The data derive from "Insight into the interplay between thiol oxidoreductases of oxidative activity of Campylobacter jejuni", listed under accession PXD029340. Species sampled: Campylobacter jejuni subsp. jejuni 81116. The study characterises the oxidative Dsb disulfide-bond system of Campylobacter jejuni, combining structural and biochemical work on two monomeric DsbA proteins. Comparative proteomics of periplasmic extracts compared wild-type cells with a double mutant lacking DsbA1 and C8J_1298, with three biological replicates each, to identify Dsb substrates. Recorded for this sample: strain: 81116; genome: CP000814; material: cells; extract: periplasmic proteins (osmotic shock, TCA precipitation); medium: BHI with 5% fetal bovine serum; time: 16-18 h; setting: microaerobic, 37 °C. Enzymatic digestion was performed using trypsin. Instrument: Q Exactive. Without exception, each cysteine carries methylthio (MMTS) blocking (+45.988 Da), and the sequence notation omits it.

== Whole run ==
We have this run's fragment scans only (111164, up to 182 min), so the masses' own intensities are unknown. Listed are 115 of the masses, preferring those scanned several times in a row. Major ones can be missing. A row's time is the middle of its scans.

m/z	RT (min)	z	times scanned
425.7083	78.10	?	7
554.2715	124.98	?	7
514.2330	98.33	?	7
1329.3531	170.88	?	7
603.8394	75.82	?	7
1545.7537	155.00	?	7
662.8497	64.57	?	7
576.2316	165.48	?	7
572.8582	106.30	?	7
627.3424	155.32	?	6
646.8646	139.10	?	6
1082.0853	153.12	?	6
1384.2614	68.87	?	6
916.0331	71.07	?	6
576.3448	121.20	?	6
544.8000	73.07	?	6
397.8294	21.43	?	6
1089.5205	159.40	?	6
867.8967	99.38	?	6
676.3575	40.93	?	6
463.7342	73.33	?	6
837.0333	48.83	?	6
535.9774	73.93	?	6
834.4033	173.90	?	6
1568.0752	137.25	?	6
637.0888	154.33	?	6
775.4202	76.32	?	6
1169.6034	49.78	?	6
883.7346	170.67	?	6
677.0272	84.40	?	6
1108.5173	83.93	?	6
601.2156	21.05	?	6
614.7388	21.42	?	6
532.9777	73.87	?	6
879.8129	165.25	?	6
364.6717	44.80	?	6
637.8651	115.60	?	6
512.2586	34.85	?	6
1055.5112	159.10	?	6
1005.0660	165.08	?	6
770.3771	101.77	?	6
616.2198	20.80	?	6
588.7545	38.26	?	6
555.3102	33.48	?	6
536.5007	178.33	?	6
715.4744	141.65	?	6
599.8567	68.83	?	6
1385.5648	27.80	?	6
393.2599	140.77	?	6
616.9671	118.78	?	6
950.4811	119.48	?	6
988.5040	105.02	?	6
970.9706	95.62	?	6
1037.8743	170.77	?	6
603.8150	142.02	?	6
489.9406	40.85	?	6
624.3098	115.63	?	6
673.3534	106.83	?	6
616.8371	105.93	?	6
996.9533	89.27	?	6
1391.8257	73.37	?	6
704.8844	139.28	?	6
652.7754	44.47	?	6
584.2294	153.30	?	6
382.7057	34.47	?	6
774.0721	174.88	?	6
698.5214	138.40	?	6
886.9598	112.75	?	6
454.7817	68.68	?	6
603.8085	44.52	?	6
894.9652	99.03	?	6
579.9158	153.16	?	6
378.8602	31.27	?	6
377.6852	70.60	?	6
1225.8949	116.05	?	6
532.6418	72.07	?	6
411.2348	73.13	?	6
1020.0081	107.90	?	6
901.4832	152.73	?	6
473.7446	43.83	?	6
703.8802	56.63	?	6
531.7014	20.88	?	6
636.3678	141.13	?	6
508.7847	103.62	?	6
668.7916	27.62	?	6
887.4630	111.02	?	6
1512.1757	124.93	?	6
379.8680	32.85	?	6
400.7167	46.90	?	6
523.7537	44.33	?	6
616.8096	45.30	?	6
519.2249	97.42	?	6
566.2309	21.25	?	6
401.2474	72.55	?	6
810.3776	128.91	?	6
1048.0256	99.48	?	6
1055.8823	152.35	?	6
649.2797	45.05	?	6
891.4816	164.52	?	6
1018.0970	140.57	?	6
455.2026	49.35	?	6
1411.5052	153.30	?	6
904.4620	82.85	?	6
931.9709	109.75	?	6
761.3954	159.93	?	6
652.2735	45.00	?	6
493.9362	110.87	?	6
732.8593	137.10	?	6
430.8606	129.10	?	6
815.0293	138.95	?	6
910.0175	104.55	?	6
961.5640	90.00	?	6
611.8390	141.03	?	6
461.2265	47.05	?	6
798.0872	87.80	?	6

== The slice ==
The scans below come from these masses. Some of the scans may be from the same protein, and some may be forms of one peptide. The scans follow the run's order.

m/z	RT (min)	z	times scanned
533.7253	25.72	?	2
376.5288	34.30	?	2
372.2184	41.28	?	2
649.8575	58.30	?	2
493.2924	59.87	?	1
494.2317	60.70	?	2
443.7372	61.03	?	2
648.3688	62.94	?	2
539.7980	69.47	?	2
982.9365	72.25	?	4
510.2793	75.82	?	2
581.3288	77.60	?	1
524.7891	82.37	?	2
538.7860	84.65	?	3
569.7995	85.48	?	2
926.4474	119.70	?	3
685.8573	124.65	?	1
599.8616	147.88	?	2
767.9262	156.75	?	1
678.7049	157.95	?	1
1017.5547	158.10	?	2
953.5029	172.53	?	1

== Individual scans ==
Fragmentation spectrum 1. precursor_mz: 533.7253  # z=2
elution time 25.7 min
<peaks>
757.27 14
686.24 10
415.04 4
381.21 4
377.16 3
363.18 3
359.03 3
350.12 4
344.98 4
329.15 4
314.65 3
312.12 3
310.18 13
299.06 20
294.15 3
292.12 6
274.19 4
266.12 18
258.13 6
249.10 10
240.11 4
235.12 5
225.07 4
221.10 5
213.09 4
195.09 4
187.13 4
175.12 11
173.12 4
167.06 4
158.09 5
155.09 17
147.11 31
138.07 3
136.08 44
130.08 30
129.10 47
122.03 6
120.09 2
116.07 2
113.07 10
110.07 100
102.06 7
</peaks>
Rank 1: HQEACAAYK (confidence 0.95)
Protein: beta-lactamase (A0K99_02450, A0AAX0HRJ9)
Fragment matches:
<peaks>
757.27 14 b7
686.24 10 b6
415.04 4 ?
381.21 4 y3
377.16 3 b3-H2O
363.18 3 ?
359.03 3 ?
350.12 4 ?
344.98 4 ?
329.15 4 internal QEA
314.65 3 ?
312.12 3 ?
310.18 13 y2
299.06 20 ?
294.15 3 ?
292.12 6 ?
274.19 4 ?
266.12 18 b2
258.13 6 ?
249.10 10 b2-NH3
240.11 4 ?
235.12 5 ?
225.07 4 ?
221.10 5 ?
213.09 4 ?
195.09 4 ?
187.13 4 ?
175.12 11 ?
173.12 4 ?
167.06 4 ?
158.09 5 ?
155.09 17 ?
147.11 31 y1
138.07 3 ?
136.08 44 imm. Y
130.08 30 y1-NH3
129.10 47 ?
122.03 6 ?
120.09 2 ?
116.07 2 ?
113.07 10 ?
110.07 100 imm. H
102.06 7 imm. E
</peaks>

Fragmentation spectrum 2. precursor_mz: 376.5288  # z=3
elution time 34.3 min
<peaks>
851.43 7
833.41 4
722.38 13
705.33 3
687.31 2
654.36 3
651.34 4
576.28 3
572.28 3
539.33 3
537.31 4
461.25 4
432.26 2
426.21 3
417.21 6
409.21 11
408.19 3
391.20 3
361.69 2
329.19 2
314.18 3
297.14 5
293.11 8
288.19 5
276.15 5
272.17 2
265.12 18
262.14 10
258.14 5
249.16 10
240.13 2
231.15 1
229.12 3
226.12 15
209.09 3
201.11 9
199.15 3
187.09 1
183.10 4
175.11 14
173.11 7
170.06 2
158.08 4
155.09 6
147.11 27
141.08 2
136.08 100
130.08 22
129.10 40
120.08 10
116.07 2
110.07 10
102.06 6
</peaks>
Rank 1: LYEANKFDK (confidence 0.99)
Protein: beta-lactamase (A0K99_02450, A0AAX0HRJ9)
Fragment matches:
<peaks>
851.43 7 y7
833.41 4 y7-H2O
722.38 13 y6
705.33 3 ?
687.31 2 ?
654.36 3 ?
651.34 4 y5
576.28 3 ?
572.28 3 ?
539.33 3 ?
537.31 4 ?
461.25 4 internal ANKF
432.26 2 ?
426.21 3 y7++
417.21 6 y7-H2O++
409.21 11 y3
408.19 3 ?
391.20 3 y3-H2O
361.69 2 y6++
329.19 2 ?
314.18 3 internal ANK
297.14 5 ?
293.11 8 internal YE
288.19 5 ?
276.15 5 ?
272.17 2 ?
265.12 18 internal YE-CO
262.14 10 y2
258.14 5 ?
249.16 10 ?
240.13 2 ?
231.15 1 ?
229.12 3 ?
226.12 15 ?
209.09 3 ?
201.11 9 ?
199.15 3 ?
187.09 1 ?
183.10 4 ?
175.11 14 ?
173.11 7 ?
170.06 2 ?
158.08 4 ?
155.09 6 ?
147.11 27 ?
141.08 2 ?
136.08 100 imm. Y
130.08 22 ?
129.10 40 y1-H2O
120.08 10 imm. F
116.07 2 ?
110.07 10 ?
102.06 6 imm. E
</peaks>

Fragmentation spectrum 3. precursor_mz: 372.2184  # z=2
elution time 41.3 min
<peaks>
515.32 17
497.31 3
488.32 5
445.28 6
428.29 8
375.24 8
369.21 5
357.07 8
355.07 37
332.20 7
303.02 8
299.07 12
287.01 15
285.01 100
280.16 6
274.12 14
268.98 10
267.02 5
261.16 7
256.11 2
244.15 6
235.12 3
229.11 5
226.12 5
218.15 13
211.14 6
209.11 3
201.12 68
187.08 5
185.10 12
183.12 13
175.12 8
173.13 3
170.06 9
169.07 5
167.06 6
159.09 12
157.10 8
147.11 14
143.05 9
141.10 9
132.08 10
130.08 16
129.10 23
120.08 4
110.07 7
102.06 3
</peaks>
Rank 1: DISPLAK (confidence 0.80)
Protein: Ankyrin repeat domain-containing protein (JYC20_000752, A0AAN2YZG1), if the peptide is right
Fragment matches:
<peaks>
515.32 17 y5
497.31 3 y5-H2O
488.32 5 ?
445.28 6 ?
428.29 8 y4
375.24 8 ?
369.21 5 internal SPLA
357.07 8 ?
355.07 37 ?
332.20 7 ?
303.02 8 ?
299.07 12 ?
287.01 15 ?
285.01 100 ?
280.16 6 ?
274.12 14 ?
268.98 10 ?
267.02 5 ?
261.16 7 ?
256.11 2 ?
244.15 6 ?
235.12 3 ?
229.11 5 ?
226.12 5 ?
218.15 13 y2
211.14 6 ?
209.11 3 ?
201.12 68 a2
187.08 5 ?
185.10 12 ?
183.12 13 ?
175.12 8 ?
173.13 3 ?
170.06 9 ?
169.07 5 ?
167.06 6 ?
159.09 12 ?
157.10 8 ?
147.11 14 y1
143.05 9 ?
141.10 9 ?
132.08 10 ?
130.08 16 ?
129.10 23 ?
120.08 4 ?
110.07 7 ?
102.06 3 ?
</peaks>

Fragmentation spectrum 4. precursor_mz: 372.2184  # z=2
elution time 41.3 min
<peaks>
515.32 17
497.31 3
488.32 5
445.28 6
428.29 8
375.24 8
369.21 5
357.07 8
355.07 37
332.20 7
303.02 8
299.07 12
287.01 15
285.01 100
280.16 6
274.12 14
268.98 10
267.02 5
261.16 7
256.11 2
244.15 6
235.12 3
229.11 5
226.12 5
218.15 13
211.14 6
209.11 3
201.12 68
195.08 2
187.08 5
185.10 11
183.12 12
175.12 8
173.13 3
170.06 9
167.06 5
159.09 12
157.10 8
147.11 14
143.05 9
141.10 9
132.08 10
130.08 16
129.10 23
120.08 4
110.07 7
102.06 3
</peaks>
Rank 1: DISPLAK (confidence 0.80)
Protein: Ankyrin repeat domain-containing protein (JYC20_000752, A0AAN2YZG1), if the peptide is right
Fragment matches:
<peaks>
515.32 17 y5
497.31 3 y5-H2O
488.32 5 ?
445.28 6 ?
428.29 8 y4
375.24 8 ?
369.21 5 internal SPLA
357.07 8 ?
355.07 37 ?
332.20 7 ?
303.02 8 ?
299.07 12 ?
287.01 15 ?
285.01 100 ?
280.16 6 ?
274.12 14 ?
268.98 10 ?
267.02 5 ?
261.16 7 ?
256.11 2 ?
244.15 6 ?
235.12 3 ?
229.11 5 ?
226.12 5 ?
218.15 13 y2
211.14 6 ?
209.11 3 ?
201.12 68 a2
195.08 2 ?
187.08 5 ?
185.10 11 ?
183.12 12 ?
175.12 8 ?
173.13 3 ?
170.06 9 ?
167.06 5 ?
159.09 12 ?
157.10 8 ?
147.11 14 y1
143.05 9 ?
141.10 9 ?
132.08 10 ?
130.08 16 ?
129.10 23 ?
120.08 4 ?
110.07 7 ?
102.06 3 ?
</peaks>

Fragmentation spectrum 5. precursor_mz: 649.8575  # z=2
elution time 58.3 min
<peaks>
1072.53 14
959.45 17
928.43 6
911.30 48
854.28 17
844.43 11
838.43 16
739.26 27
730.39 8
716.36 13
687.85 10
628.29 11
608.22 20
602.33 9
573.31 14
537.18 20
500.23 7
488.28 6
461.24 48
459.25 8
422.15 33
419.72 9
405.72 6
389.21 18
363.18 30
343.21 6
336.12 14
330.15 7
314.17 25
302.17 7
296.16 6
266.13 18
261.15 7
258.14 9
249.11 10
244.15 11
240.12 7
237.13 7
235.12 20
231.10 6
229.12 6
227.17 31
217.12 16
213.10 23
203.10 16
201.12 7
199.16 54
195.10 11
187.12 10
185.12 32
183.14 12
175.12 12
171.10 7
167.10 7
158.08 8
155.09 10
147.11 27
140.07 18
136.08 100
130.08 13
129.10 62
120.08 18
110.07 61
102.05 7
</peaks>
Rank 1: LLLDNGANVNQK (confidence 0.90)
Protein: Ankyrin repeat domain-containing protein (JYC20_000752, A0AAN2YZG1)
Fragment matches:
<peaks>
1072.53 14 y10
959.45 17 y9
928.43 6 ?
911.30 48 ?
854.28 17 ?
844.43 11 y8
838.43 16 ?
739.26 27 ?
730.39 8 y7
716.36 13 ?
687.85 10 ?
628.29 11 ?
608.22 20 ?
602.33 9 y5
573.31 14 ?
537.18 20 ?
500.23 7 ?
488.28 6 y4
461.24 48 ?
459.25 8 ?
422.15 33 ?
419.72 9 ?
405.72 6 ?
389.21 18 y3
363.18 30 ?
343.21 6 ?
336.12 14 ?
330.15 7 ?
314.17 25 ?
302.17 7 ?
296.16 6 ?
266.13 18 ?
261.15 7 ?
258.14 9 y2-NH3
249.11 10 ?
244.15 11 ?
240.12 7 ?
237.13 7 ?
235.12 20 ?
231.10 6 ?
229.12 6 ?
227.17 31 ?
217.12 16 ?
213.10 23 ?
203.10 16 ?
201.12 7 ?
199.16 54 ?
195.10 11 ?
187.12 10 ?
185.12 32 ?
183.14 12 ?
175.12 12 ?
171.10 7 ?
167.10 7 ?
158.08 8 ?
155.09 10 ?
147.11 27 y1
140.07 18 ?
136.08 100 ?
130.08 13 ?
129.10 62 ?
120.08 18 ?
110.07 61 ?
102.05 7 ?
</peaks>

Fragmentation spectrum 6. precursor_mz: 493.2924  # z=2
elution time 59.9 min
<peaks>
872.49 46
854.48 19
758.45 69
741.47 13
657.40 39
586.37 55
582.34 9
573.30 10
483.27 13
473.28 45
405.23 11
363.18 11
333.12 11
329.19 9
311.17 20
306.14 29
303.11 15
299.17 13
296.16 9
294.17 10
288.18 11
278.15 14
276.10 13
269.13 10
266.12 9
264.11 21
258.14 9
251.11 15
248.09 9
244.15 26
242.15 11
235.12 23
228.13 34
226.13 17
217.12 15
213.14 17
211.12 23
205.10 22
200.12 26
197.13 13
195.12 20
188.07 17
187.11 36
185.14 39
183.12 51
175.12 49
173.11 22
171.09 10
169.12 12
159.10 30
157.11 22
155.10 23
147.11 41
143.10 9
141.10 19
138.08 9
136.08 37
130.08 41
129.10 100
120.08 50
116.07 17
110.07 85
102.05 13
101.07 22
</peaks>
Rank 1: INTAINALR (confidence 0.99)
Protein: Large ribosomal subunit protein uL29 (rpmC, A8FP13)
Fragment matches:
<peaks>
872.49 46 y8
854.48 19 y8-H2O
758.45 69 y7
741.47 13 ?
657.40 39 y6
586.37 55 y5
582.34 9 ?
573.30 10 ?
483.27 13 ?
473.28 45 y4
405.23 11 ?
363.18 11 ?
333.12 11 ?
329.19 9 ?
311.17 20 b3-H2O
306.14 29 ?
303.11 15 ?
299.17 13 internal AIN
296.16 9 ?
294.17 10 ?
288.18 11 ?
278.15 14 ?
276.10 13 ?
269.13 10 ?
266.12 9 ?
264.11 21 ?
258.14 9 ?
251.11 15 ?
248.09 9 ?
244.15 26 ?
242.15 11 ?
235.12 23 ?
228.13 34 ?
226.13 17 ?
217.12 15 ?
213.14 17 ?
211.12 23 ?
205.10 22 ?
200.12 26 ?
197.13 13 ?
195.12 20 ?
188.07 17 ?
187.11 36 ?
185.14 39 ?
183.12 51 ?
175.12 49 y1
173.11 22 ?
171.09 10 ?
169.12 12 ?
159.10 30 ?
157.11 22 ?
155.10 23 ?
147.11 41 ?
143.10 9 ?
141.10 19 ?
138.08 9 ?
136.08 37 ?
130.08 41 ?
129.10 100 ?
120.08 50 ?
116.07 17 ?
110.07 85 ?
102.05 13 ?
101.07 22 ?
</peaks>

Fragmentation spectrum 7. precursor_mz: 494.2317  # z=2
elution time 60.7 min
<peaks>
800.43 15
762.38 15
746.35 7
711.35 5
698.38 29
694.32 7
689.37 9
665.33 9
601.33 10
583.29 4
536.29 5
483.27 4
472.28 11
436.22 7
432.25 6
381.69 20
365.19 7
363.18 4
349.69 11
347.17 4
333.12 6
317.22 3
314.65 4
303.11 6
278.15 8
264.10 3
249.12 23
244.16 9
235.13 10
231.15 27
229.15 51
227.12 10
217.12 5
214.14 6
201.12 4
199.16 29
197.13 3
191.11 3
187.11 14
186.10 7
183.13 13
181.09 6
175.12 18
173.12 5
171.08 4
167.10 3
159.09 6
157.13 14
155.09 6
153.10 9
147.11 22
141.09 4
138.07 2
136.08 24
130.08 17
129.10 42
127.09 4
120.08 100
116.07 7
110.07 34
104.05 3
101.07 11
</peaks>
Rank 1: FEQFASMK (confidence 0.80)
Protein: Murein L,D-transpeptidase (BOI95_06985, A0A5T1PSM2), if the peptide is right
Fragment matches:
<peaks>
800.43 15 ?
762.38 15 ?
746.35 7 ?
711.35 5 y6
698.38 29 ?
694.32 7 y6-NH3
689.37 9 ?
665.33 9 ?
601.33 10 ?
583.29 4 y5
536.29 5 ?
483.27 4 ?
472.28 11 ?
436.22 7 y4
432.25 6 ?
381.69 20 ?
365.19 7 y3
363.18 4 ?
349.69 11 ?
347.17 4 y3-H2O
333.12 6 ?
317.22 3 ?
314.65 4 ?
303.11 6 ?
278.15 8 ?
264.10 3 ?
249.12 23 a2
244.16 9 ?
235.13 10 ?
231.15 27 ?
229.15 51 ?
227.12 10 ?
217.12 5 ?
214.14 6 ?
201.12 4 ?
199.16 29 ?
197.13 3 ?
191.11 3 ?
187.11 14 ?
186.10 7 ?
183.13 13 ?
181.09 6 ?
175.12 18 ?
173.12 5 ?
171.08 4 ?
167.10 3 ?
159.09 6 ?
157.13 14 ?
155.09 6 ?
153.10 9 ?
147.11 22 ?
141.09 4 ?
138.07 2 ?
136.08 24 ?
130.08 17 ?
129.10 42 ?
127.09 4 ?
120.08 100 imm. F
116.07 7 ?
110.07 34 ?
104.05 3 imm. M
101.07 11 imm. Q
</peaks>

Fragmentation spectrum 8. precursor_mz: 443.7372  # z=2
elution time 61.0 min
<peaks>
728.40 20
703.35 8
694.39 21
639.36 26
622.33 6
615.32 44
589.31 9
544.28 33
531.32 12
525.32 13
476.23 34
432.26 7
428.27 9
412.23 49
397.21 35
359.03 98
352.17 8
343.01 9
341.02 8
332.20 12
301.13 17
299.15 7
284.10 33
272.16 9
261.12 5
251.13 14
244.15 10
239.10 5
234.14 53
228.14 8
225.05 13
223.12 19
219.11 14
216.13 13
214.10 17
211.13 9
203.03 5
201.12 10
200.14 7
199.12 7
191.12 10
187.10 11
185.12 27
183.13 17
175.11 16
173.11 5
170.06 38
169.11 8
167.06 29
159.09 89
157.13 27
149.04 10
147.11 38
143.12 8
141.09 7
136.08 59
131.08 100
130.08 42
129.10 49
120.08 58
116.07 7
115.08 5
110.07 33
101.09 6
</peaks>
Rank 1: SALAFYSK (confidence 0.50) or SAIAFYSK (confidence 0.50)
Protein: beta-lactamase (A0K99_02450, A0AAX0HRJ9)
Fragment matches (top candidate):
<peaks>
728.40 20 y6
703.35 8 ?
694.39 21 ?
639.36 26 ?
622.33 6 ?
615.32 44 y5
589.31 9 ?
544.28 33 y4
531.32 12 ?
525.32 13 ?
476.23 34 ?
432.26 7 ?
428.27 9 ?
412.23 49 ?
397.21 35 y3
359.03 98 ?
352.17 8 ?
343.01 9 ?
341.02 8 ?
332.20 12 internal LAF
301.13 17 ?
299.15 7 ?
284.10 33 ?
272.16 9 b3
261.12 5 ?
251.13 14 ?
244.15 10 ?
239.10 5 ?
234.14 53 y2
228.14 8 ?
225.05 13 ?
223.12 19 ?
219.11 14 ?
216.13 13 y2-H2O
214.10 17 ?
211.13 9 ?
203.03 5 ?
201.12 10 ?
200.14 7 ?
199.12 7 ?
191.12 10 ?
187.10 11 ?
185.12 27 ?
183.13 17 ?
175.11 16 ?
173.11 5 ?
170.06 38 ?
169.11 8 ?
167.06 29 ?
159.09 89 ?
157.13 27 ?
149.04 10 ?
147.11 38 y1
143.12 8 ?
141.09 7 ?
136.08 59 imm. Y
131.08 100 a2
130.08 42 ?
129.10 49 ?
120.08 58 imm. F
116.07 7 ?
115.08 5 ?
110.07 33 ?
101.09 6 ?
</peaks>

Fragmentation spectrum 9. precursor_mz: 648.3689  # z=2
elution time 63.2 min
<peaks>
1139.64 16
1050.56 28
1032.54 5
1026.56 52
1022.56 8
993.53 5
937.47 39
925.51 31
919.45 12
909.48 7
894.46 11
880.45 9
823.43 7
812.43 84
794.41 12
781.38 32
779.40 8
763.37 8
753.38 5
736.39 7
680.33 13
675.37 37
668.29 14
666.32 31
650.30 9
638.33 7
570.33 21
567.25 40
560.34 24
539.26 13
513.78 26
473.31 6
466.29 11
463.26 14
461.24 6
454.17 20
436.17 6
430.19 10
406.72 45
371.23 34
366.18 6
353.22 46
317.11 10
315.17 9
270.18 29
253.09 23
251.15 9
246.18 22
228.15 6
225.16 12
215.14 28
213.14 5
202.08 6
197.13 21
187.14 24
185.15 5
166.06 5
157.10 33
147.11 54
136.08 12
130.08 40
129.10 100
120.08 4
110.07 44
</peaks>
Rank 1: KLELHSDNIVK (confidence 0.70) or KLLEHSDNIVK (confidence 0.05)
Fragment matches (top candidate):
<peaks>
1139.64 16 ?
1050.56 28 b9
1032.54 5 b9-H2O
1026.56 52 ?
1022.56 8 a9
993.53 5 ?
937.47 39 b8
925.51 31 y8
919.45 12 b8-H2O
909.48 7 a8
894.46 11 ?
880.45 9 ?
823.43 7 b7
812.43 84 y7
794.41 12 y7-H2O
781.38 32 ?
779.40 8 ?
763.37 8 ?
753.38 5 ?
736.39 7 ?
680.33 13 ?
675.37 37 y6
668.29 14 ?
666.32 31 ?
650.30 9 ?
638.33 7 ?
570.33 21 y5-H2O
567.25 40 ?
560.34 24 ?
539.26 13 ?
513.78 26 ?
473.31 6 y4
466.29 11 ?
463.26 14 y8++
461.24 6 ?
454.17 20 internal HSDN
436.17 6 ?
430.19 10 internal SDNI
406.72 45 y7++
371.23 34 b3
366.18 6 ?
353.22 46 b3-H2O
317.11 10 internal SDN
315.17 9 ?
270.18 29 ?
253.09 23 ?
251.15 9 internal LH
246.18 22 y2
228.15 6 ?
225.16 12 b2-NH3
215.14 28 ?
213.14 5 ?
202.08 6 ?
197.13 21 ?
187.14 24 ?
185.15 5 ?
166.06 5 ?
157.10 33 ?
147.11 54 y1
136.08 12 ?
130.08 40 y1-NH3
129.10 100 y1-H2O
120.08 4 ?
110.07 44 imm. H
</peaks>

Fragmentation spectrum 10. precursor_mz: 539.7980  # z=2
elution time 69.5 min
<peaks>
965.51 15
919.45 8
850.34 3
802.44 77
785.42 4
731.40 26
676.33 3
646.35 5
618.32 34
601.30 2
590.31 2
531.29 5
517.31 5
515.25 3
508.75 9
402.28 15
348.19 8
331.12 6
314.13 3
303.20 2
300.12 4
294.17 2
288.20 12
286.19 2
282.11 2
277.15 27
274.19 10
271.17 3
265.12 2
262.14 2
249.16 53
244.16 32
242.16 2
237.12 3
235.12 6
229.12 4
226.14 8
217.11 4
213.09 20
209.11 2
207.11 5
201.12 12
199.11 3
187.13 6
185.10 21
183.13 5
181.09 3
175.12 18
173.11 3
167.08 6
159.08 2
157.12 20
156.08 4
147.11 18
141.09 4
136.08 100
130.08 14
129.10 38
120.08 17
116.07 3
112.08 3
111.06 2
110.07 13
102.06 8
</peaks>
Rank 1: LYAISNEIR (confidence 0.99)
Protein: Ankyrin repeat domain-containing protein (JYC20_000752, A0AAN2YZG1)
Fragment matches:
<peaks>
965.51 15 y8
919.45 8 ?
850.34 3 ?
802.44 77 y7
785.42 4 y7-NH3
731.40 26 y6
676.33 3 ?
646.35 5 ?
618.32 34 y5
601.30 2 y5-NH3
590.31 2 ?
531.29 5 y4
517.31 5 ?
515.25 3 ?
508.75 9 ?
402.28 15 ?
348.19 8 b3
331.12 6 internal SNE
314.13 3 ?
303.20 2 ?
300.12 4 ?
294.17 2 ?
288.20 12 y2
286.19 2 ?
282.11 2 ?
277.15 27 b2
274.19 10 ?
271.17 3 y2-NH3
265.12 2 ?
262.14 2 ?
249.16 53 a2
244.16 32 ?
242.16 2 ?
237.12 3 ?
235.12 6 ?
229.12 4 ?
226.14 8 ?
217.11 4 ?
213.09 20 ?
209.11 2 ?
207.11 5 ?
201.12 12 ?
199.11 3 ?
187.13 6 ?
185.10 21 ?
183.13 5 ?
181.09 3 ?
175.12 18 ?
173.11 3 ?
167.08 6 ?
159.08 2 ?
157.12 20 ?
156.08 4 ?
147.11 18 ?
141.09 4 ?
136.08 100 imm. Y
130.08 14 ?
129.10 38 ?
120.08 17 ?
116.07 3 ?
112.08 3 ?
111.06 2 ?
110.07 13 ?
102.06 8 imm. E
</peaks>

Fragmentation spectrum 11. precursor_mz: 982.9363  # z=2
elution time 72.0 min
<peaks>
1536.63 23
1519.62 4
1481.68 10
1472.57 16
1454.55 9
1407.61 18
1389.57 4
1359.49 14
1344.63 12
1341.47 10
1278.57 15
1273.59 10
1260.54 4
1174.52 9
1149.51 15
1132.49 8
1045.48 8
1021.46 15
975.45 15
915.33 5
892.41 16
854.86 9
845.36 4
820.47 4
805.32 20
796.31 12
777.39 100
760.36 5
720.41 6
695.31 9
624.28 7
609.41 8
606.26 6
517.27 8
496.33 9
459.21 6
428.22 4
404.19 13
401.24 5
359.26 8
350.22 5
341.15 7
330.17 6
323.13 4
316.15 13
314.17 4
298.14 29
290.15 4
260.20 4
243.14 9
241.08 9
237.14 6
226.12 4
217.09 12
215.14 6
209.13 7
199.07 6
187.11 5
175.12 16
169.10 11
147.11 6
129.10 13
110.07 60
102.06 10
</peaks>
Rank 1: SLDYNFSYFFDIYDR (confidence 0.55)
Protein: Alpha-2,3-sialyltransferase (JYC20_001356, A0AAN3QXA7), if the peptide is right
Fragment matches:
<peaks>
1536.63 23 ?
1519.62 4 ?
1481.68 10 ?
1472.57 16 ?
1454.55 9 ?
1407.61 18 ?
1389.57 4 ?
1359.49 14 ?
1344.63 12 ?
1341.47 10 ?
1278.57 15 ?
1273.59 10 ?
1260.54 4 ?
1174.52 9 ?
1149.51 15 ?
1132.49 8 ?
1045.48 8 ?
1021.46 15 ?
975.45 15 y7
915.33 5 ?
892.41 16 ?
854.86 9 ?
845.36 4 ?
820.47 4 ?
805.32 20 ?
796.31 12 ?
777.39 100 ?
760.36 5 ?
720.41 6 ?
695.31 9 ?
624.28 7 ?
609.41 8 ?
606.26 6 ?
517.27 8 ?
496.33 9 ?
459.21 6 ?
428.22 4 ?
404.19 13 ?
401.24 5 ?
359.26 8 ?
350.22 5 ?
341.15 7 ?
330.17 6 ?
323.13 4 ?
316.15 13 b3
314.17 4 ?
298.14 29 b3-H2O
290.15 4 y2
260.20 4 ?
243.14 9 ?
241.08 9 ?
237.14 6 ?
226.12 4 ?
217.09 12 ?
215.14 6 ?
209.13 7 ?
199.07 6 ?
187.11 5 ?
175.12 16 y1
169.10 11 ?
147.11 6 ?
129.10 13 ?
110.07 60 ?
102.06 10 ?
</peaks>

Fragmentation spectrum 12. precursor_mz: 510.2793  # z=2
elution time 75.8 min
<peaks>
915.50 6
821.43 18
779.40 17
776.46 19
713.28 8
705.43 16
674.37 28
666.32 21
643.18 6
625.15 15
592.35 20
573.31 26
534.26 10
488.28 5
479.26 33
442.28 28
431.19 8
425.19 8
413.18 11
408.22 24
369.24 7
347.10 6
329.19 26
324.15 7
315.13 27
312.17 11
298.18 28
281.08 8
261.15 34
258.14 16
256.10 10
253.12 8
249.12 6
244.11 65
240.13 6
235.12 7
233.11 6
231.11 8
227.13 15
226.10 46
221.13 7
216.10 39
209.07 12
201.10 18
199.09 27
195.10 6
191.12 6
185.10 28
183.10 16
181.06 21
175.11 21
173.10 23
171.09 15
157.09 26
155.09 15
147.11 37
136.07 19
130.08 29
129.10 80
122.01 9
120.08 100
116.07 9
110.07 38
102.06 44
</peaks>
Rank 1: NEALLAFNK (confidence 0.99)
Protein: beta-lactamase (A0K99_02450, A0AAX0HRJ9)
Fragment matches:
<peaks>
915.50 6 ?
821.43 18 ?
779.40 17 ?
776.46 19 y7
713.28 8 ?
705.43 16 y6
674.37 28 ?
666.32 21 ?
643.18 6 ?
625.15 15 ?
592.35 20 y5
573.31 26 ?
534.26 10 ?
488.28 5 ?
479.26 33 y4
442.28 28 ?
431.19 8 ?
425.19 8 ?
413.18 11 ?
408.22 24 y3
369.24 7 ?
347.10 6 ?
329.19 26 ?
324.15 7 ?
315.13 27 b3
312.17 11 ?
298.18 28 ?
281.08 8 ?
261.15 34 y2
258.14 16 ?
256.10 10 ?
253.12 8 ?
249.12 6 ?
244.11 65 ?
240.13 6 y4++
235.12 7 ?
233.11 6 ?
231.11 8 ?
227.13 15 ?
226.10 46 ?
221.13 7 ?
216.10 39 a2
209.07 12 ?
201.10 18 ?
199.09 27 ?
195.10 6 ?
191.12 6 ?
185.10 28 ?
183.10 16 ?
181.06 21 ?
175.11 21 ?
173.10 23 ?
171.09 15 ?
157.09 26 ?
155.09 15 ?
147.11 37 ?
136.07 19 ?
130.08 29 ?
129.10 80 ?
122.01 9 ?
120.08 100 imm. F
116.07 9 ?
110.07 38 ?
102.06 44 imm. E
</peaks>

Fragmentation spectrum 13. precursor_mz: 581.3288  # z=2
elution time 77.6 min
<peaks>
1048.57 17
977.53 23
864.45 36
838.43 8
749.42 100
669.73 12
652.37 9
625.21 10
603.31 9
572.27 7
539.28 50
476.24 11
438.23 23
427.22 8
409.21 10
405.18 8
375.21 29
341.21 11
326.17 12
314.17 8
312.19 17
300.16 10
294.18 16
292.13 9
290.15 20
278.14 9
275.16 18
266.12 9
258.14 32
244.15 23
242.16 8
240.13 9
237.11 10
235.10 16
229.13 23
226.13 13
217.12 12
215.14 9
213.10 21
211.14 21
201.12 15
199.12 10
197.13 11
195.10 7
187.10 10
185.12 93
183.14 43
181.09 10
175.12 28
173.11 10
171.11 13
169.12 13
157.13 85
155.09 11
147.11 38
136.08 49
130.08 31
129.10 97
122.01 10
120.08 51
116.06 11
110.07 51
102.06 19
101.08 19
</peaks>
Rank 1: IAIDPITYQK (confidence 0.99)
Protein: Ankyrin repeat domain-containing protein (JYC20_000752, A0AAN2YZG1)
Fragment matches:
<peaks>
1048.57 17 y9
977.53 23 y8
864.45 36 y7
838.43 8 ?
749.42 100 y6
669.73 12 ?
652.37 9 y5
625.21 10 ?
603.31 9 internal PITYQ
572.27 7 ?
539.28 50 y4
476.24 11 ?
438.23 23 y3
427.22 8 internal DPIT
409.21 10 ?
405.18 8 ?
375.21 29 y6++
341.21 11 ?
326.17 12 internal IDP
314.17 8 ?
312.19 17 ?
300.16 10 internal AID
294.18 16 ?
292.13 9 ?
290.15 20 ?
278.14 9 ?
275.16 18 ?
266.12 9 ?
258.14 32 y2-NH3
244.15 23 ?
242.16 8 ?
240.13 9 ?
237.11 10 ?
235.10 16 ?
229.13 23 ?
226.13 13 ?
217.12 12 ?
215.14 9 ?
213.10 21 ?
211.14 21 ?
201.12 15 ?
199.12 10 ?
197.13 11 ?
195.10 7 ?
187.10 10 ?
185.12 93 ?
183.14 43 ?
181.09 10 ?
175.12 28 ?
173.11 10 ?
171.11 13 ?
169.12 13 ?
157.13 85 a2
155.09 11 ?
147.11 38 ?
136.08 49 imm. Y
130.08 31 ?
129.10 97 ?
122.01 10 ?
120.08 51 ?
116.06 11 ?
110.07 51 ?
102.06 19 ?
101.08 19 ?
</peaks>

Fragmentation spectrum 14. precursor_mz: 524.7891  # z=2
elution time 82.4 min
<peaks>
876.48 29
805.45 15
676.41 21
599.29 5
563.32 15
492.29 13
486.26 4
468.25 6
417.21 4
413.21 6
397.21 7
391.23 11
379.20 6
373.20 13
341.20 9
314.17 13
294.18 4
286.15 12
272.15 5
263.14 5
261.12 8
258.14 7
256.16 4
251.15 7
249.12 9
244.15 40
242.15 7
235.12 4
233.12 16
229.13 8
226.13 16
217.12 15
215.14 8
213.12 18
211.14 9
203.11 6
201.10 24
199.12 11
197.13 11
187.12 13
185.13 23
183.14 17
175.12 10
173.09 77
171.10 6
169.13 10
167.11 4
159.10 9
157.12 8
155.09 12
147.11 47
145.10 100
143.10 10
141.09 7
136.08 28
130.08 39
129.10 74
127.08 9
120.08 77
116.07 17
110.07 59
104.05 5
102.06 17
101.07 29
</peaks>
Rank 1: TAAELATMLK (confidence 0.99)
Protein: Large ribosomal subunit protein uL29 (rpmC, A8FP13)
Fragment matches:
<peaks>
876.48 29 y8
805.45 15 y7
676.41 21 y6
599.29 5 ?
563.32 15 y5
492.29 13 y4
486.26 4 b5
468.25 6 b5-H2O
417.21 4 internal LATM
413.21 6 ?
397.21 7 ?
391.23 11 y3
379.20 6 ?
373.20 13 ?
341.20 9 ?
314.17 13 internal AEL
294.18 4 ?
286.15 12 ?
272.15 5 ?
263.14 5 ?
261.12 8 ?
258.14 7 ?
256.16 4 ?
251.15 7 ?
249.12 9 ?
244.15 40 ?
242.15 7 ?
235.12 4 ?
233.12 16 ?
229.13 8 ?
226.13 16 ?
217.12 15 ?
215.14 8 ?
213.12 18 ?
211.14 9 ?
203.11 6 ?
201.10 24 ?
199.12 11 ?
197.13 11 ?
187.12 13 ?
185.13 23 ?
183.14 17 ?
175.12 10 ?
173.09 77 b2
171.10 6 ?
169.13 10 ?
167.11 4 ?
159.10 9 ?
157.12 8 ?
155.09 12 ?
147.11 47 ?
145.10 100 a2
143.10 10 ?
141.09 7 ?
136.08 28 ?
130.08 39 ?
129.10 74 ?
127.08 9 ?
120.08 77 ?
116.07 17 ?
110.07 59 ?
104.05 5 imm. M
102.06 17 imm. E
101.07 29 ?
</peaks>

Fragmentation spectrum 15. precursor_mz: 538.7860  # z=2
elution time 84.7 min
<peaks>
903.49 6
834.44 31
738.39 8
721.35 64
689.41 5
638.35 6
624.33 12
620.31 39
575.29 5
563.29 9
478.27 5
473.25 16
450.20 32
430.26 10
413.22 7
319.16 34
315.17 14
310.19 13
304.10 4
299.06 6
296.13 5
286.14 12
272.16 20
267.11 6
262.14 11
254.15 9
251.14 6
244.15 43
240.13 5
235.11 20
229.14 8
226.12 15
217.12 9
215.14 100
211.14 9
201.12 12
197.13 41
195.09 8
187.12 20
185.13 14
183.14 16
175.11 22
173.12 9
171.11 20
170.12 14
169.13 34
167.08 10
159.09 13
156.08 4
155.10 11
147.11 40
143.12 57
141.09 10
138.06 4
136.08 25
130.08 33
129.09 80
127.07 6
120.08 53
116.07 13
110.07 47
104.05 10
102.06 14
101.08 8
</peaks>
Rank 1: EIITGLMGDK (confidence 0.99)
Protein: Murein L,D-transpeptidase (BOI95_06985, A0A5T1PSM2)
Fragment matches:
<peaks>
903.49 6 ?
834.44 31 y8
738.39 8 ?
721.35 64 y7
689.41 5 ?
638.35 6 ?
624.33 12 ?
620.31 39 y6
575.29 5 ?
563.29 9 y5
478.27 5 ?
473.25 16 ?
450.20 32 y4
430.26 10 ?
413.22 7 ?
319.16 34 y3
315.17 14 ?
310.19 13 ?
304.10 4 internal MGD
299.06 6 ?
296.13 5 ?
286.14 12 ?
272.16 20 ?
267.11 6 ?
262.14 11 y2
254.15 9 ?
251.14 6 ?
244.15 43 ?
240.13 5 ?
235.11 20 ?
229.14 8 ?
226.12 15 ?
217.12 9 ?
215.14 100 a2
211.14 9 ?
201.12 12 ?
197.13 41 ?
195.09 8 ?
187.12 20 ?
185.13 14 ?
183.14 16 ?
175.11 22 ?
173.12 9 ?
171.11 20 ?
170.12 14 ?
169.13 34 ?
167.08 10 ?
159.09 13 ?
156.08 4 ?
155.10 11 ?
147.11 40 y1
143.12 57 ?
141.09 10 ?
138.06 4 ?
136.08 25 ?
130.08 33 ?
129.09 80 ?
127.07 6 ?
120.08 53 ?
116.07 13 ?
110.07 47 ?
104.05 10 imm. M
102.06 14 a1
101.08 8 ?
</peaks>

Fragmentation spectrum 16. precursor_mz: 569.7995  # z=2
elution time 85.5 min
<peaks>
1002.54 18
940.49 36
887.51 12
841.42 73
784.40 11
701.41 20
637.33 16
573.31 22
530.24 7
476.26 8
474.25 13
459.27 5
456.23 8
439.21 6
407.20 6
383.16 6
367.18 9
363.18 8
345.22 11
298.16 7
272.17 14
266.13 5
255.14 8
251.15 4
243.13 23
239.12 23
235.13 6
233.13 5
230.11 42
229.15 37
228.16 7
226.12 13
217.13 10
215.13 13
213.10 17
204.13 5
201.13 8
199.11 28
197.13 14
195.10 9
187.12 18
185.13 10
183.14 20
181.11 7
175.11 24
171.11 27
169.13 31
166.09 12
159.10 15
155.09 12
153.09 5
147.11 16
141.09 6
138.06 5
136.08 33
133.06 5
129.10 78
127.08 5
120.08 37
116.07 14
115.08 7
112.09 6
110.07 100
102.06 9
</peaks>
Rank 1: TPVGFYELGR (confidence 0.99)
Protein: Murein L,D-transpeptidase (BOI95_06985, A0A5T1PSM2)
Fragment matches:
<peaks>
1002.54 18 ?
940.49 36 y8
887.51 12 ?
841.42 73 y7
784.40 11 y6
701.41 20 ?
637.33 16 y5
573.31 22 ?
530.24 7 ?
476.26 8 ?
474.25 13 ?
459.27 5 ?
456.23 8 ?
439.21 6 ?
407.20 6 ?
383.16 6 ?
367.18 9 ?
363.18 8 ?
345.22 11 y3
298.16 7 ?
272.17 14 ?
266.13 5 ?
255.14 8 ?
251.15 4 ?
243.13 23 ?
239.12 23 ?
235.13 6 ?
233.13 5 ?
230.11 42 ?
229.15 37 ?
228.16 7 ?
226.12 13 ?
217.13 10 ?
215.13 13 ?
213.10 17 ?
204.13 5 ?
201.13 8 ?
199.11 28 b2
197.13 14 ?
195.10 9 ?
187.12 18 ?
185.13 10 ?
183.14 20 ?
181.11 7 ?
175.11 24 ?
171.11 27 a2
169.13 31 ?
166.09 12 ?
159.10 15 ?
155.09 12 ?
153.09 5 ?
147.11 16 ?
141.09 6 ?
138.06 5 ?
136.08 33 imm. Y
133.06 5 ?
129.10 78 ?
127.08 5 ?
120.08 37 imm. F
116.07 14 ?
115.08 7 ?
112.09 6 ?
110.07 100 ?
102.06 9 imm. E
</peaks>

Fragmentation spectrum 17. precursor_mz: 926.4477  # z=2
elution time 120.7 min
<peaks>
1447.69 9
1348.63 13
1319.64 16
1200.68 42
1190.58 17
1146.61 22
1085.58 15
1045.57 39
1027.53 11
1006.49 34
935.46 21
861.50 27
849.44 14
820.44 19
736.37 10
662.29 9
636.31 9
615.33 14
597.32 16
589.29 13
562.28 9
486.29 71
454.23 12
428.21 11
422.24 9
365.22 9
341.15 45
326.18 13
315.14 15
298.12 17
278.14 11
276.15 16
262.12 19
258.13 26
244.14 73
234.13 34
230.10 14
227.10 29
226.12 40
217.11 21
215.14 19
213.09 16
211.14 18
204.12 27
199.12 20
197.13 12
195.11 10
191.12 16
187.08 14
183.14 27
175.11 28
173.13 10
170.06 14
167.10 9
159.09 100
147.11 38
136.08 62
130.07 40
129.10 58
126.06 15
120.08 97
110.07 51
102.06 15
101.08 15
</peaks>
Rank 1: AFWQEYNNAIEPLEK (confidence 0.99)
Protein: Ankyrin repeat domain-containing protein (JYC20_000752, A0AAN2YZG1)
Fragment matches:
<peaks>
1447.69 9 y12
1348.63 13 ?
1319.64 16 y11
1200.68 42 ?
1190.58 17 y10
1146.61 22 ?
1085.58 15 ?
1045.57 39 ?
1027.53 11 y9
1006.49 34 ?
935.46 21 ?
861.50 27 ?
849.44 14 ?
820.44 19 ?
736.37 10 ?
662.29 9 b5
636.31 9 ?
615.33 14 y5
597.32 16 y5-H2O
589.29 13 ?
562.28 9 ?
486.29 71 y4
454.23 12 ?
428.21 11 ?
422.24 9 ?
365.22 9 ?
341.15 45 ?
326.18 13 ?
315.14 15 ?
298.12 17 ?
278.14 11 ?
276.15 16 y2
262.12 19 ?
258.13 26 ?
244.14 73 ?
234.13 34 ?
230.10 14 ?
227.10 29 ?
226.12 40 ?
217.11 21 ?
215.14 19 ?
213.09 16 ?
211.14 18 ?
204.12 27 ?
199.12 20 ?
197.13 12 ?
195.11 10 ?
191.12 16 a2
187.08 14 ?
183.14 27 ?
175.11 28 ?
173.13 10 ?
170.06 14 ?
167.10 9 ?
159.09 100 imm. W
147.11 38 y1
136.08 62 imm. Y
130.07 40 ?
129.10 58 ?
126.06 15 ?
120.08 97 imm. F
110.07 51 ?
102.06 15 ?
101.08 15 ?
</peaks>

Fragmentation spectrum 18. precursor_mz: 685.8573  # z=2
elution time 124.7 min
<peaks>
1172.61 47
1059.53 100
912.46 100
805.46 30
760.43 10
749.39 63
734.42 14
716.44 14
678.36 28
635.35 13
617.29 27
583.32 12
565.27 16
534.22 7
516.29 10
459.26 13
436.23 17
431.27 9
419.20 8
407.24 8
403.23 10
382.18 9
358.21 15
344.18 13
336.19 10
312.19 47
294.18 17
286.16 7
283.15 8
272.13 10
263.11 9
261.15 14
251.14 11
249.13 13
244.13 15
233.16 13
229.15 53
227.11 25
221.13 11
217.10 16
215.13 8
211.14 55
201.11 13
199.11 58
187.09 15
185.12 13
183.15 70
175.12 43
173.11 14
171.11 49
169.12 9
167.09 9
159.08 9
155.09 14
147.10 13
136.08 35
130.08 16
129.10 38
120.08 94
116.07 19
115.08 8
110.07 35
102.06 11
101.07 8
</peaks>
Rank 1: TPLFYAIEFNR (confidence 0.99)
Protein: Ankyrin repeat domain-containing protein (JYC20_000752, A0AAN2YZG1)
Fragment matches:
<peaks>
1172.61 47 y9
1059.53 100 y8
912.46 100 y7
805.46 30 ?
760.43 10 ?
749.39 63 y6
734.42 14 ?
716.44 14 ?
678.36 28 y5
635.35 13 ?
617.29 27 ?
583.32 12 ?
565.27 16 y4
534.22 7 ?
516.29 10 ?
459.26 13 b4
436.23 17 y3
431.27 9 a4
419.20 8 y3-NH3
407.24 8 ?
403.23 10 ?
382.18 9 ?
358.21 15 internal PLF
344.18 13 ?
336.19 10 ?
312.19 47 b3
294.18 17 b3-H2O
286.16 7 ?
283.15 8 ?
272.13 10 y2-NH3
263.11 9 ?
261.15 14 ?
251.14 11 ?
249.13 13 ?
244.13 15 ?
233.16 13 ?
229.15 53 ?
227.11 25 ?
221.13 11 ?
217.10 16 ?
215.13 8 ?
211.14 55 internal PL
201.11 13 ?
199.11 58 ?
187.09 15 ?
185.12 13 ?
183.15 70 ?
175.12 43 y1
173.11 14 ?
171.11 49 a2
169.12 9 ?
167.09 9 ?
159.08 9 ?
155.09 14 ?
147.10 13 ?
136.08 35 imm. Y
130.08 16 ?
129.10 38 ?
120.08 94 imm. F
116.07 19 ?
115.08 8 ?
110.07 35 ?
102.06 11 imm. E
101.07 8 ?
</peaks>

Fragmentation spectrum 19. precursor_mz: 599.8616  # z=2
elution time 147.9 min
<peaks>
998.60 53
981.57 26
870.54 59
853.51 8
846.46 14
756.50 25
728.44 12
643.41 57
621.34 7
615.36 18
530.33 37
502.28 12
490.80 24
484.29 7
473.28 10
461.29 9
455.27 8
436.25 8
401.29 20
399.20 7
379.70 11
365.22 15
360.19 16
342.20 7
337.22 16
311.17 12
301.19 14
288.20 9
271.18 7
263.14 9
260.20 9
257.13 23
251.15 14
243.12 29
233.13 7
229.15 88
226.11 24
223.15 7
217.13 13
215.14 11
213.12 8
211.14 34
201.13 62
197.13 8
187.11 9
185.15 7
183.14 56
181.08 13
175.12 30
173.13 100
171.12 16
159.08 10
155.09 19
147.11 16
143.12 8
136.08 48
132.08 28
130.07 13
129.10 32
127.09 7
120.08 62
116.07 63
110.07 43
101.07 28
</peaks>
Rank 1: SIQNLLEILR (confidence 0.99)
Protein: Homoserine dehydrogenase (FZJ47_06840, A0A5T0LCV0)
Fragment matches:
<peaks>
998.60 53 y8
981.57 26 y8-NH3
870.54 59 y7
853.51 8 y7-NH3
846.46 14 ?
756.50 25 y6
728.44 12 ?
643.41 57 y5
621.34 7 ?
615.36 18 ?
530.33 37 y4
502.28 12 ?
490.80 24 y8-H2O++
484.29 7 ?
473.28 10 ?
461.29 9 ?
455.27 8 ?
436.25 8 ?
401.29 20 y3
399.20 7 ?
379.70 11 ?
365.22 15 ?
360.19 16 ?
342.20 7 ?
337.22 16 ?
311.17 12 b3-H2O
301.19 14 a3
288.20 9 y2
271.18 7 y2-NH3
263.14 9 ?
260.20 9 ?
257.13 23 ?
251.15 14 ?
243.12 29 ?
233.13 7 ?
229.15 88 ?
226.11 24 ?
223.15 7 ?
217.13 13 ?
215.14 11 ?
213.12 8 ?
211.14 34 ?
201.13 62 ?
197.13 8 ?
187.11 9 ?
185.15 7 ?
183.14 56 ?
181.08 13 ?
175.12 30 y1
173.13 100 a2
171.12 16 ?
159.08 10 ?
155.09 19 ?
147.11 16 ?
143.12 8 ?
136.08 48 ?
132.08 28 ?
130.07 13 ?
129.10 32 ?
127.09 7 ?
120.08 62 ?
116.07 63 ?
110.07 43 ?
101.07 28 imm. Q
</peaks>

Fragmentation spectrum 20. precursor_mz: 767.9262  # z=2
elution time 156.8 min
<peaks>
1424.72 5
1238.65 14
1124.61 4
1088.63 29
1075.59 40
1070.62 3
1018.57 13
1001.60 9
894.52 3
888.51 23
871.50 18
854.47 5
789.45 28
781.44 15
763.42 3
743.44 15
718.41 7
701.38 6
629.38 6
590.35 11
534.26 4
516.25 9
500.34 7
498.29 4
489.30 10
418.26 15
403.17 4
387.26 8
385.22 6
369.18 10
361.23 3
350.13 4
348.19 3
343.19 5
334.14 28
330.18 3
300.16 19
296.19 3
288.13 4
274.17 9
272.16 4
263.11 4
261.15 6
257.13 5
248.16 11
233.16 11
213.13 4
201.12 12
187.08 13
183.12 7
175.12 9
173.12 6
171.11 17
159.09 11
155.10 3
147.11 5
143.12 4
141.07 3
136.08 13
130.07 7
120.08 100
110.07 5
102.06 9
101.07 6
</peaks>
Rank 1: ADFISLVAQTAGLTK (confidence 0.99)
Protein: DNA-binding protein HU (hup, Q46121)
Fragment matches:
<peaks>
1424.72 5 ?
1238.65 14 ?
1124.61 4 ?
1088.63 29 y11
1075.59 40 ?
1070.62 3 y11-H2O
1018.57 13 ?
1001.60 9 y10
894.52 3 ?
888.51 23 y9
871.50 18 y9-NH3
854.47 5 ?
789.45 28 y8
781.44 15 ?
763.42 3 ?
743.44 15 ?
718.41 7 y7
701.38 6 y7-NH3
629.38 6 ?
590.35 11 y6
534.26 4 b5
516.25 9 b5-H2O
500.34 7 ?
498.29 4 ?
489.30 10 y5
418.26 15 y4
403.17 4 ?
387.26 8 ?
385.22 6 ?
369.18 10 ?
361.23 3 ?
350.13 4 ?
348.19 3 internal FIS
343.19 5 ?
334.14 28 b3
330.18 3 internal FIS-H2O
300.16 19 ?
296.19 3 ?
288.13 4 ?
274.17 9 ?
272.16 4 internal GLT
263.11 4 ?
261.15 6 ?
257.13 5 ?
248.16 11 y2
233.16 11 ?
213.13 4 ?
201.12 12 internal IS
187.08 13 ?
183.12 7 ?
175.12 9 ?
173.12 6 ?
171.11 17 internal VA
159.09 11 ?
155.10 3 ?
147.11 5 ?
143.12 4 internal VA-CO
141.07 3 ?
136.08 13 ?
130.07 7 ?
120.08 100 imm. F
110.07 5 ?
102.06 9 ?
101.07 6 imm. Q
</peaks>

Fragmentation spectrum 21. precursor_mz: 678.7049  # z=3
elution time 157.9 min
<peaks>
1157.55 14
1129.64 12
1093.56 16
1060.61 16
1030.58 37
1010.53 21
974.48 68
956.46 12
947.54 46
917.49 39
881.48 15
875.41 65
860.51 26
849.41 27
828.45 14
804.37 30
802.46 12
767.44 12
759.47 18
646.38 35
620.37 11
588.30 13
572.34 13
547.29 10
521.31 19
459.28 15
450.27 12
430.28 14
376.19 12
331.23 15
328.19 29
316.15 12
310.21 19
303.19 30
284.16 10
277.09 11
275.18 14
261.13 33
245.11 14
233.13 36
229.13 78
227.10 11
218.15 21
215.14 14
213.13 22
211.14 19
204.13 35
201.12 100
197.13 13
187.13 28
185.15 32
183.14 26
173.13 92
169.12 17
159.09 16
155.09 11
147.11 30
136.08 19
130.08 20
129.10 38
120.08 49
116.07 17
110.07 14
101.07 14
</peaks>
Rank 1: KDATTATDAVISTITDVLAK (confidence 0.99)
Protein: DNA-binding protein HU (hup, Q46121)
Fragment matches:
<peaks>
1157.55 14 ?
1129.64 12 ?
1093.56 16 ?
1060.61 16 y10
1030.58 37 ?
1010.53 21 ?
974.48 68 b10
956.46 12 b10-H2O
947.54 46 y9
917.49 39 ?
881.48 15 ?
875.41 65 b9
860.51 26 y8
849.41 27 ?
828.45 14 ?
804.37 30 b8
802.46 12 ?
767.44 12 ?
759.47 18 y7
646.38 35 y6
620.37 11 ?
588.30 13 b6
572.34 13 ?
547.29 10 ?
521.31 19 ?
459.28 15 ?
450.27 12 ?
430.28 14 ?
376.19 12 ?
331.23 15 y3
328.19 29 ?
316.15 12 internal TDV
310.21 19 ?
303.19 30 ?
284.16 10 ?
277.09 11 ?
275.18 14 ?
261.13 33 ?
245.11 14 ?
233.13 36 ?
229.13 78 ?
227.10 11 b2-NH3
218.15 21 y2
215.14 14 ?
213.13 22 ?
211.14 19 ?
204.13 35 ?
201.12 100 y2-NH3
197.13 13 ?
187.13 28 ?
185.15 32 ?
183.14 26 ?
173.13 92 ?
169.12 17 ?
159.09 16 ?
155.09 11 ?
147.11 30 ?
136.08 19 ?
130.08 20 ?
129.10 38 y1-H2O
120.08 49 ?
116.07 17 ?
110.07 14 ?
101.07 14 ?
</peaks>
Probably co-isolated: DIVLDTEIGGVVK, charge 2, m/z 679.38; its peaks: 328.19: b3, 802.46: y8, 917.49: y9, 1030.58: y10, 1129.64: y11

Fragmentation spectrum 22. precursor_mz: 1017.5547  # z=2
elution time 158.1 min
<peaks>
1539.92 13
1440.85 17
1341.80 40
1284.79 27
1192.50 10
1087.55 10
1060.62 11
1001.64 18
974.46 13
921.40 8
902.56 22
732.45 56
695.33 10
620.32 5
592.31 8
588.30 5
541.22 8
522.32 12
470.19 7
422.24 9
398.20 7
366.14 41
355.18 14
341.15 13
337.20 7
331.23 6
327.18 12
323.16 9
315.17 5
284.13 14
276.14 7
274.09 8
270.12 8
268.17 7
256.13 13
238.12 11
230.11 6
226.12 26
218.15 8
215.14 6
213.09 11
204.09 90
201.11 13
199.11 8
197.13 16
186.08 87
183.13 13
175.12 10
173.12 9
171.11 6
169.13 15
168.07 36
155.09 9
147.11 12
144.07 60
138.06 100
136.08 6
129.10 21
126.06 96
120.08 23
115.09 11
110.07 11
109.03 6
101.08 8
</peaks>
The same neutral mass as scan 21, at another charge and at about the same time. The peaks in common include scan 21's b6, b10, y2, y3 and y10.
Rank 1: KDATTATDAVISTITDVLAK (confidence 0.90)
Protein: DNA-binding protein HU (hup, Q46121)
Fragment matches:
<peaks>
1539.92 13 ?
1440.85 17 ?
1341.80 40 ?
1284.79 27 ?
1192.50 10 ?
1087.55 10 b11
1060.62 11 y10
1001.64 18 ?
974.46 13 b10
921.40 8 ?
902.56 22 ?
732.45 56 ?
695.33 10 ?
620.32 5 ?
592.31 8 ?
588.30 5 b6
541.22 8 ?
522.32 12 ?
470.19 7 ?
422.24 9 ?
398.20 7 b4-H2O
366.14 41 ?
355.18 14 ?
341.15 13 ?
337.20 7 ?
331.23 6 y3
327.18 12 ?
323.16 9 ?
315.17 5 b3
284.13 14 ?
276.14 7 ?
274.09 8 ?
270.12 8 ?
268.17 7 ?
256.13 13 ?
238.12 11 ?
230.11 6 ?
226.12 26 b2-H2O
218.15 8 y2
215.14 6 ?
213.09 11 ?
204.09 90 ?
201.11 13 ?
199.11 8 ?
197.13 16 ?
186.08 87 ?
183.13 13 ?
175.12 10 ?
173.12 9 ?
171.11 6 ?
169.13 15 ?
168.07 36 ?
155.09 9 ?
147.11 12 ?
144.07 60 ?
138.06 100 ?
136.08 6 ?
129.10 21 ?
126.06 96 ?
120.08 23 ?
115.09 11 ?
110.07 11 ?
109.03 6 ?
101.08 8 ?
</peaks>

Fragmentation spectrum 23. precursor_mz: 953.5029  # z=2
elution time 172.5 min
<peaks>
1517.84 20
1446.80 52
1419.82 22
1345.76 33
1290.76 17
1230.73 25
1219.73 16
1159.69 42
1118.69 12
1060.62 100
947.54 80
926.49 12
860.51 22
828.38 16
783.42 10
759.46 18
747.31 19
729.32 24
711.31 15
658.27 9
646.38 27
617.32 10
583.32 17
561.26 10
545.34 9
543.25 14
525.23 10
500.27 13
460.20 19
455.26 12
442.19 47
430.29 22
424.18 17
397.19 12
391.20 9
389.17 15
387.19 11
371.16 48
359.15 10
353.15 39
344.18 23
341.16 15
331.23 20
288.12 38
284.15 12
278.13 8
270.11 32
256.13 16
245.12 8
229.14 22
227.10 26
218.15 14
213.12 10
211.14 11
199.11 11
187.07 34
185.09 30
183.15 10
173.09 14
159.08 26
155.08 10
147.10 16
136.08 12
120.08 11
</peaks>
Relative to scan 21, the neutral mass is about 128.10 Da lighter. Recurring here: that scan's y2, y3, y6, y7, y8, y9 and y10. Moved by the same mass: that scan's b6 to 460.20 (b5 here), b9 to 747.31 (b8 here).
Rank 1: DATTATDAVISTITDVLAK (confidence 0.99)
Protein: DNA-binding protein HU (hup, Q46121)
Fragment matches:
<peaks>
1517.84 20 y15
1446.80 52 y14
1419.82 22 ?
1345.76 33 y13
1290.76 17 ?
1230.73 25 y12
1219.73 16 ?
1159.69 42 y11
1118.69 12 ?
1060.62 100 y10
947.54 80 y9
926.49 12 ?
860.51 22 y8
828.38 16 b9-H2O
783.42 10 ?
759.46 18 y7
747.31 19 b8
729.32 24 ?
711.31 15 ?
658.27 9 b7-H2O
646.38 27 y6
617.32 10 ?
583.32 17 ?
561.26 10 b6
545.34 9 y5
543.25 14 ?
525.23 10 ?
500.27 13 ?
460.20 19 b5
455.26 12 ?
442.19 47 b5-H2O
430.29 22 ?
424.18 17 ?
397.19 12 ?
391.20 9 ?
389.17 15 b4
387.19 11 internal TDAV
371.16 48 b4-H2O
359.15 10 internal ATDA
353.15 39 ?
344.18 23 ?
341.16 15 ?
331.23 20 y3
288.12 38 b3
284.15 12 ?
278.13 8 ?
270.11 32 b3-H2O
256.13 16 ?
245.12 8 ?
229.14 22 ?
227.10 26 ?
218.15 14 y2
213.12 10 ?
211.14 11 ?
199.11 11 ?
187.07 34 b2
185.09 30 ?
183.15 10 ?
173.09 14 internal AT
159.08 26 a2
155.08 10 internal AT-H2O
147.10 16 ?
136.08 12 ?
120.08 11 ?
</peaks>

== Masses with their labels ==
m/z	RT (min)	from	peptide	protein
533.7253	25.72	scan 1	HQEACAAYK	beta-lactamase (A0AAX0HRJ9)
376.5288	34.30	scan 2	LYEANKFDK	beta-lactamase (A0AAX0HRJ9)
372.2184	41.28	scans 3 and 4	DISPLAK (uncertain)	Ankyrin repeat domain-containing protein (A0AAN2YZG1), if the peptide is right
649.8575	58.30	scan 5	LLLDNGANVNQK	Ankyrin repeat domain-containing protein (A0AAN2YZG1)
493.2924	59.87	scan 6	INTAINALR	rpmC
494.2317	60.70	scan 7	FEQFASMK (uncertain)	Murein L,D-transpeptidase (A0A5T1PSM2), if the peptide is right
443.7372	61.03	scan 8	SALAFYSK (I or L uncertain)	beta-lactamase (A0AAX0HRJ9)
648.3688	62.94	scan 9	KLELHSDNIVK (uncertain)	-
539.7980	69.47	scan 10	LYAISNEIR	Ankyrin repeat domain-containing protein (A0AAN2YZG1)
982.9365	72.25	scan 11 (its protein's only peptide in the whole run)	SLDYNFSYFFDIYDR (uncertain)	Alpha-2,3-sialyltransferase (A0AAN3QXA7), if the peptide is right (rests on one peptide)
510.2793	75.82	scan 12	NEALLAFNK	beta-lactamase (A0AAX0HRJ9)
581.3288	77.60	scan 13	IAIDPITYQK	Ankyrin repeat domain-containing protein (A0AAN2YZG1)
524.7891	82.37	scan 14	TAAELATMLK	rpmC
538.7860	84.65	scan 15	EIITGLMGDK	Murein L,D-transpeptidase (A0A5T1PSM2)
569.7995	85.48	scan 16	TPVGFYELGR	Murein L,D-transpeptidase (A0A5T1PSM2)
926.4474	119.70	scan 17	AFWQEYNNAIEPLEK	Ankyrin repeat domain-containing protein (A0AAN2YZG1)
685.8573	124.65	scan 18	TPLFYAIEFNR	Ankyrin repeat domain-containing protein (A0AAN2YZG1)
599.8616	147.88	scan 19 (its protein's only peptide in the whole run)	SIQNLLEILR	Homoserine dehydrogenase (A0A5T0LCV0) (rests on one peptide)
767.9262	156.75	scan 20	ADFISLVAQTAGLTK	hup
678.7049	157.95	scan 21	KDATTATDAVISTITDVLAK	hup
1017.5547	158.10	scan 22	KDATTATDAVISTITDVLAK	hup
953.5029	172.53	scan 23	DATTATDAVISTITDVLAK	hup

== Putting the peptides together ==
- Scans 1, 2, 8 and 12: 4 peptides of beta-lactamase (A0K99_02450, A0AAX0HRJ9). These scans cover residues 26-34, 101-109, 170-177 and 216-224 of its 234 residues.
- Scans 5, 10, 13, 17 and 18: 5 peptides of Ankyrin repeat domain-containing protein (JYC20_000752, A0AAN2YZG1). These scans cover residues 60-68, 93-102, 137-151, 284-294 and 300-311 of its 412 residues. Scans 3 and 4 may belong here too.
- Scans 6 and 14: 2 peptides of Large ribosomal subunit protein uL29 (rpmC, A8FP13). These scans cover residues 10-19 and 53-61 of its 61 residues.
- Scans 15 and 16: 2 peptides of Murein L,D-transpeptidase (BOI95_06985, A0A5T1PSM2). These scans cover residues 95-104 and 112-121 of its 325 residues. Scan 7 may belong here too.
- Scans 20, 21, 22 and 23: 3 peptides of DNA-binding protein HU (hup, Q46121). These scans cover residues 4-38 of its 98 residues.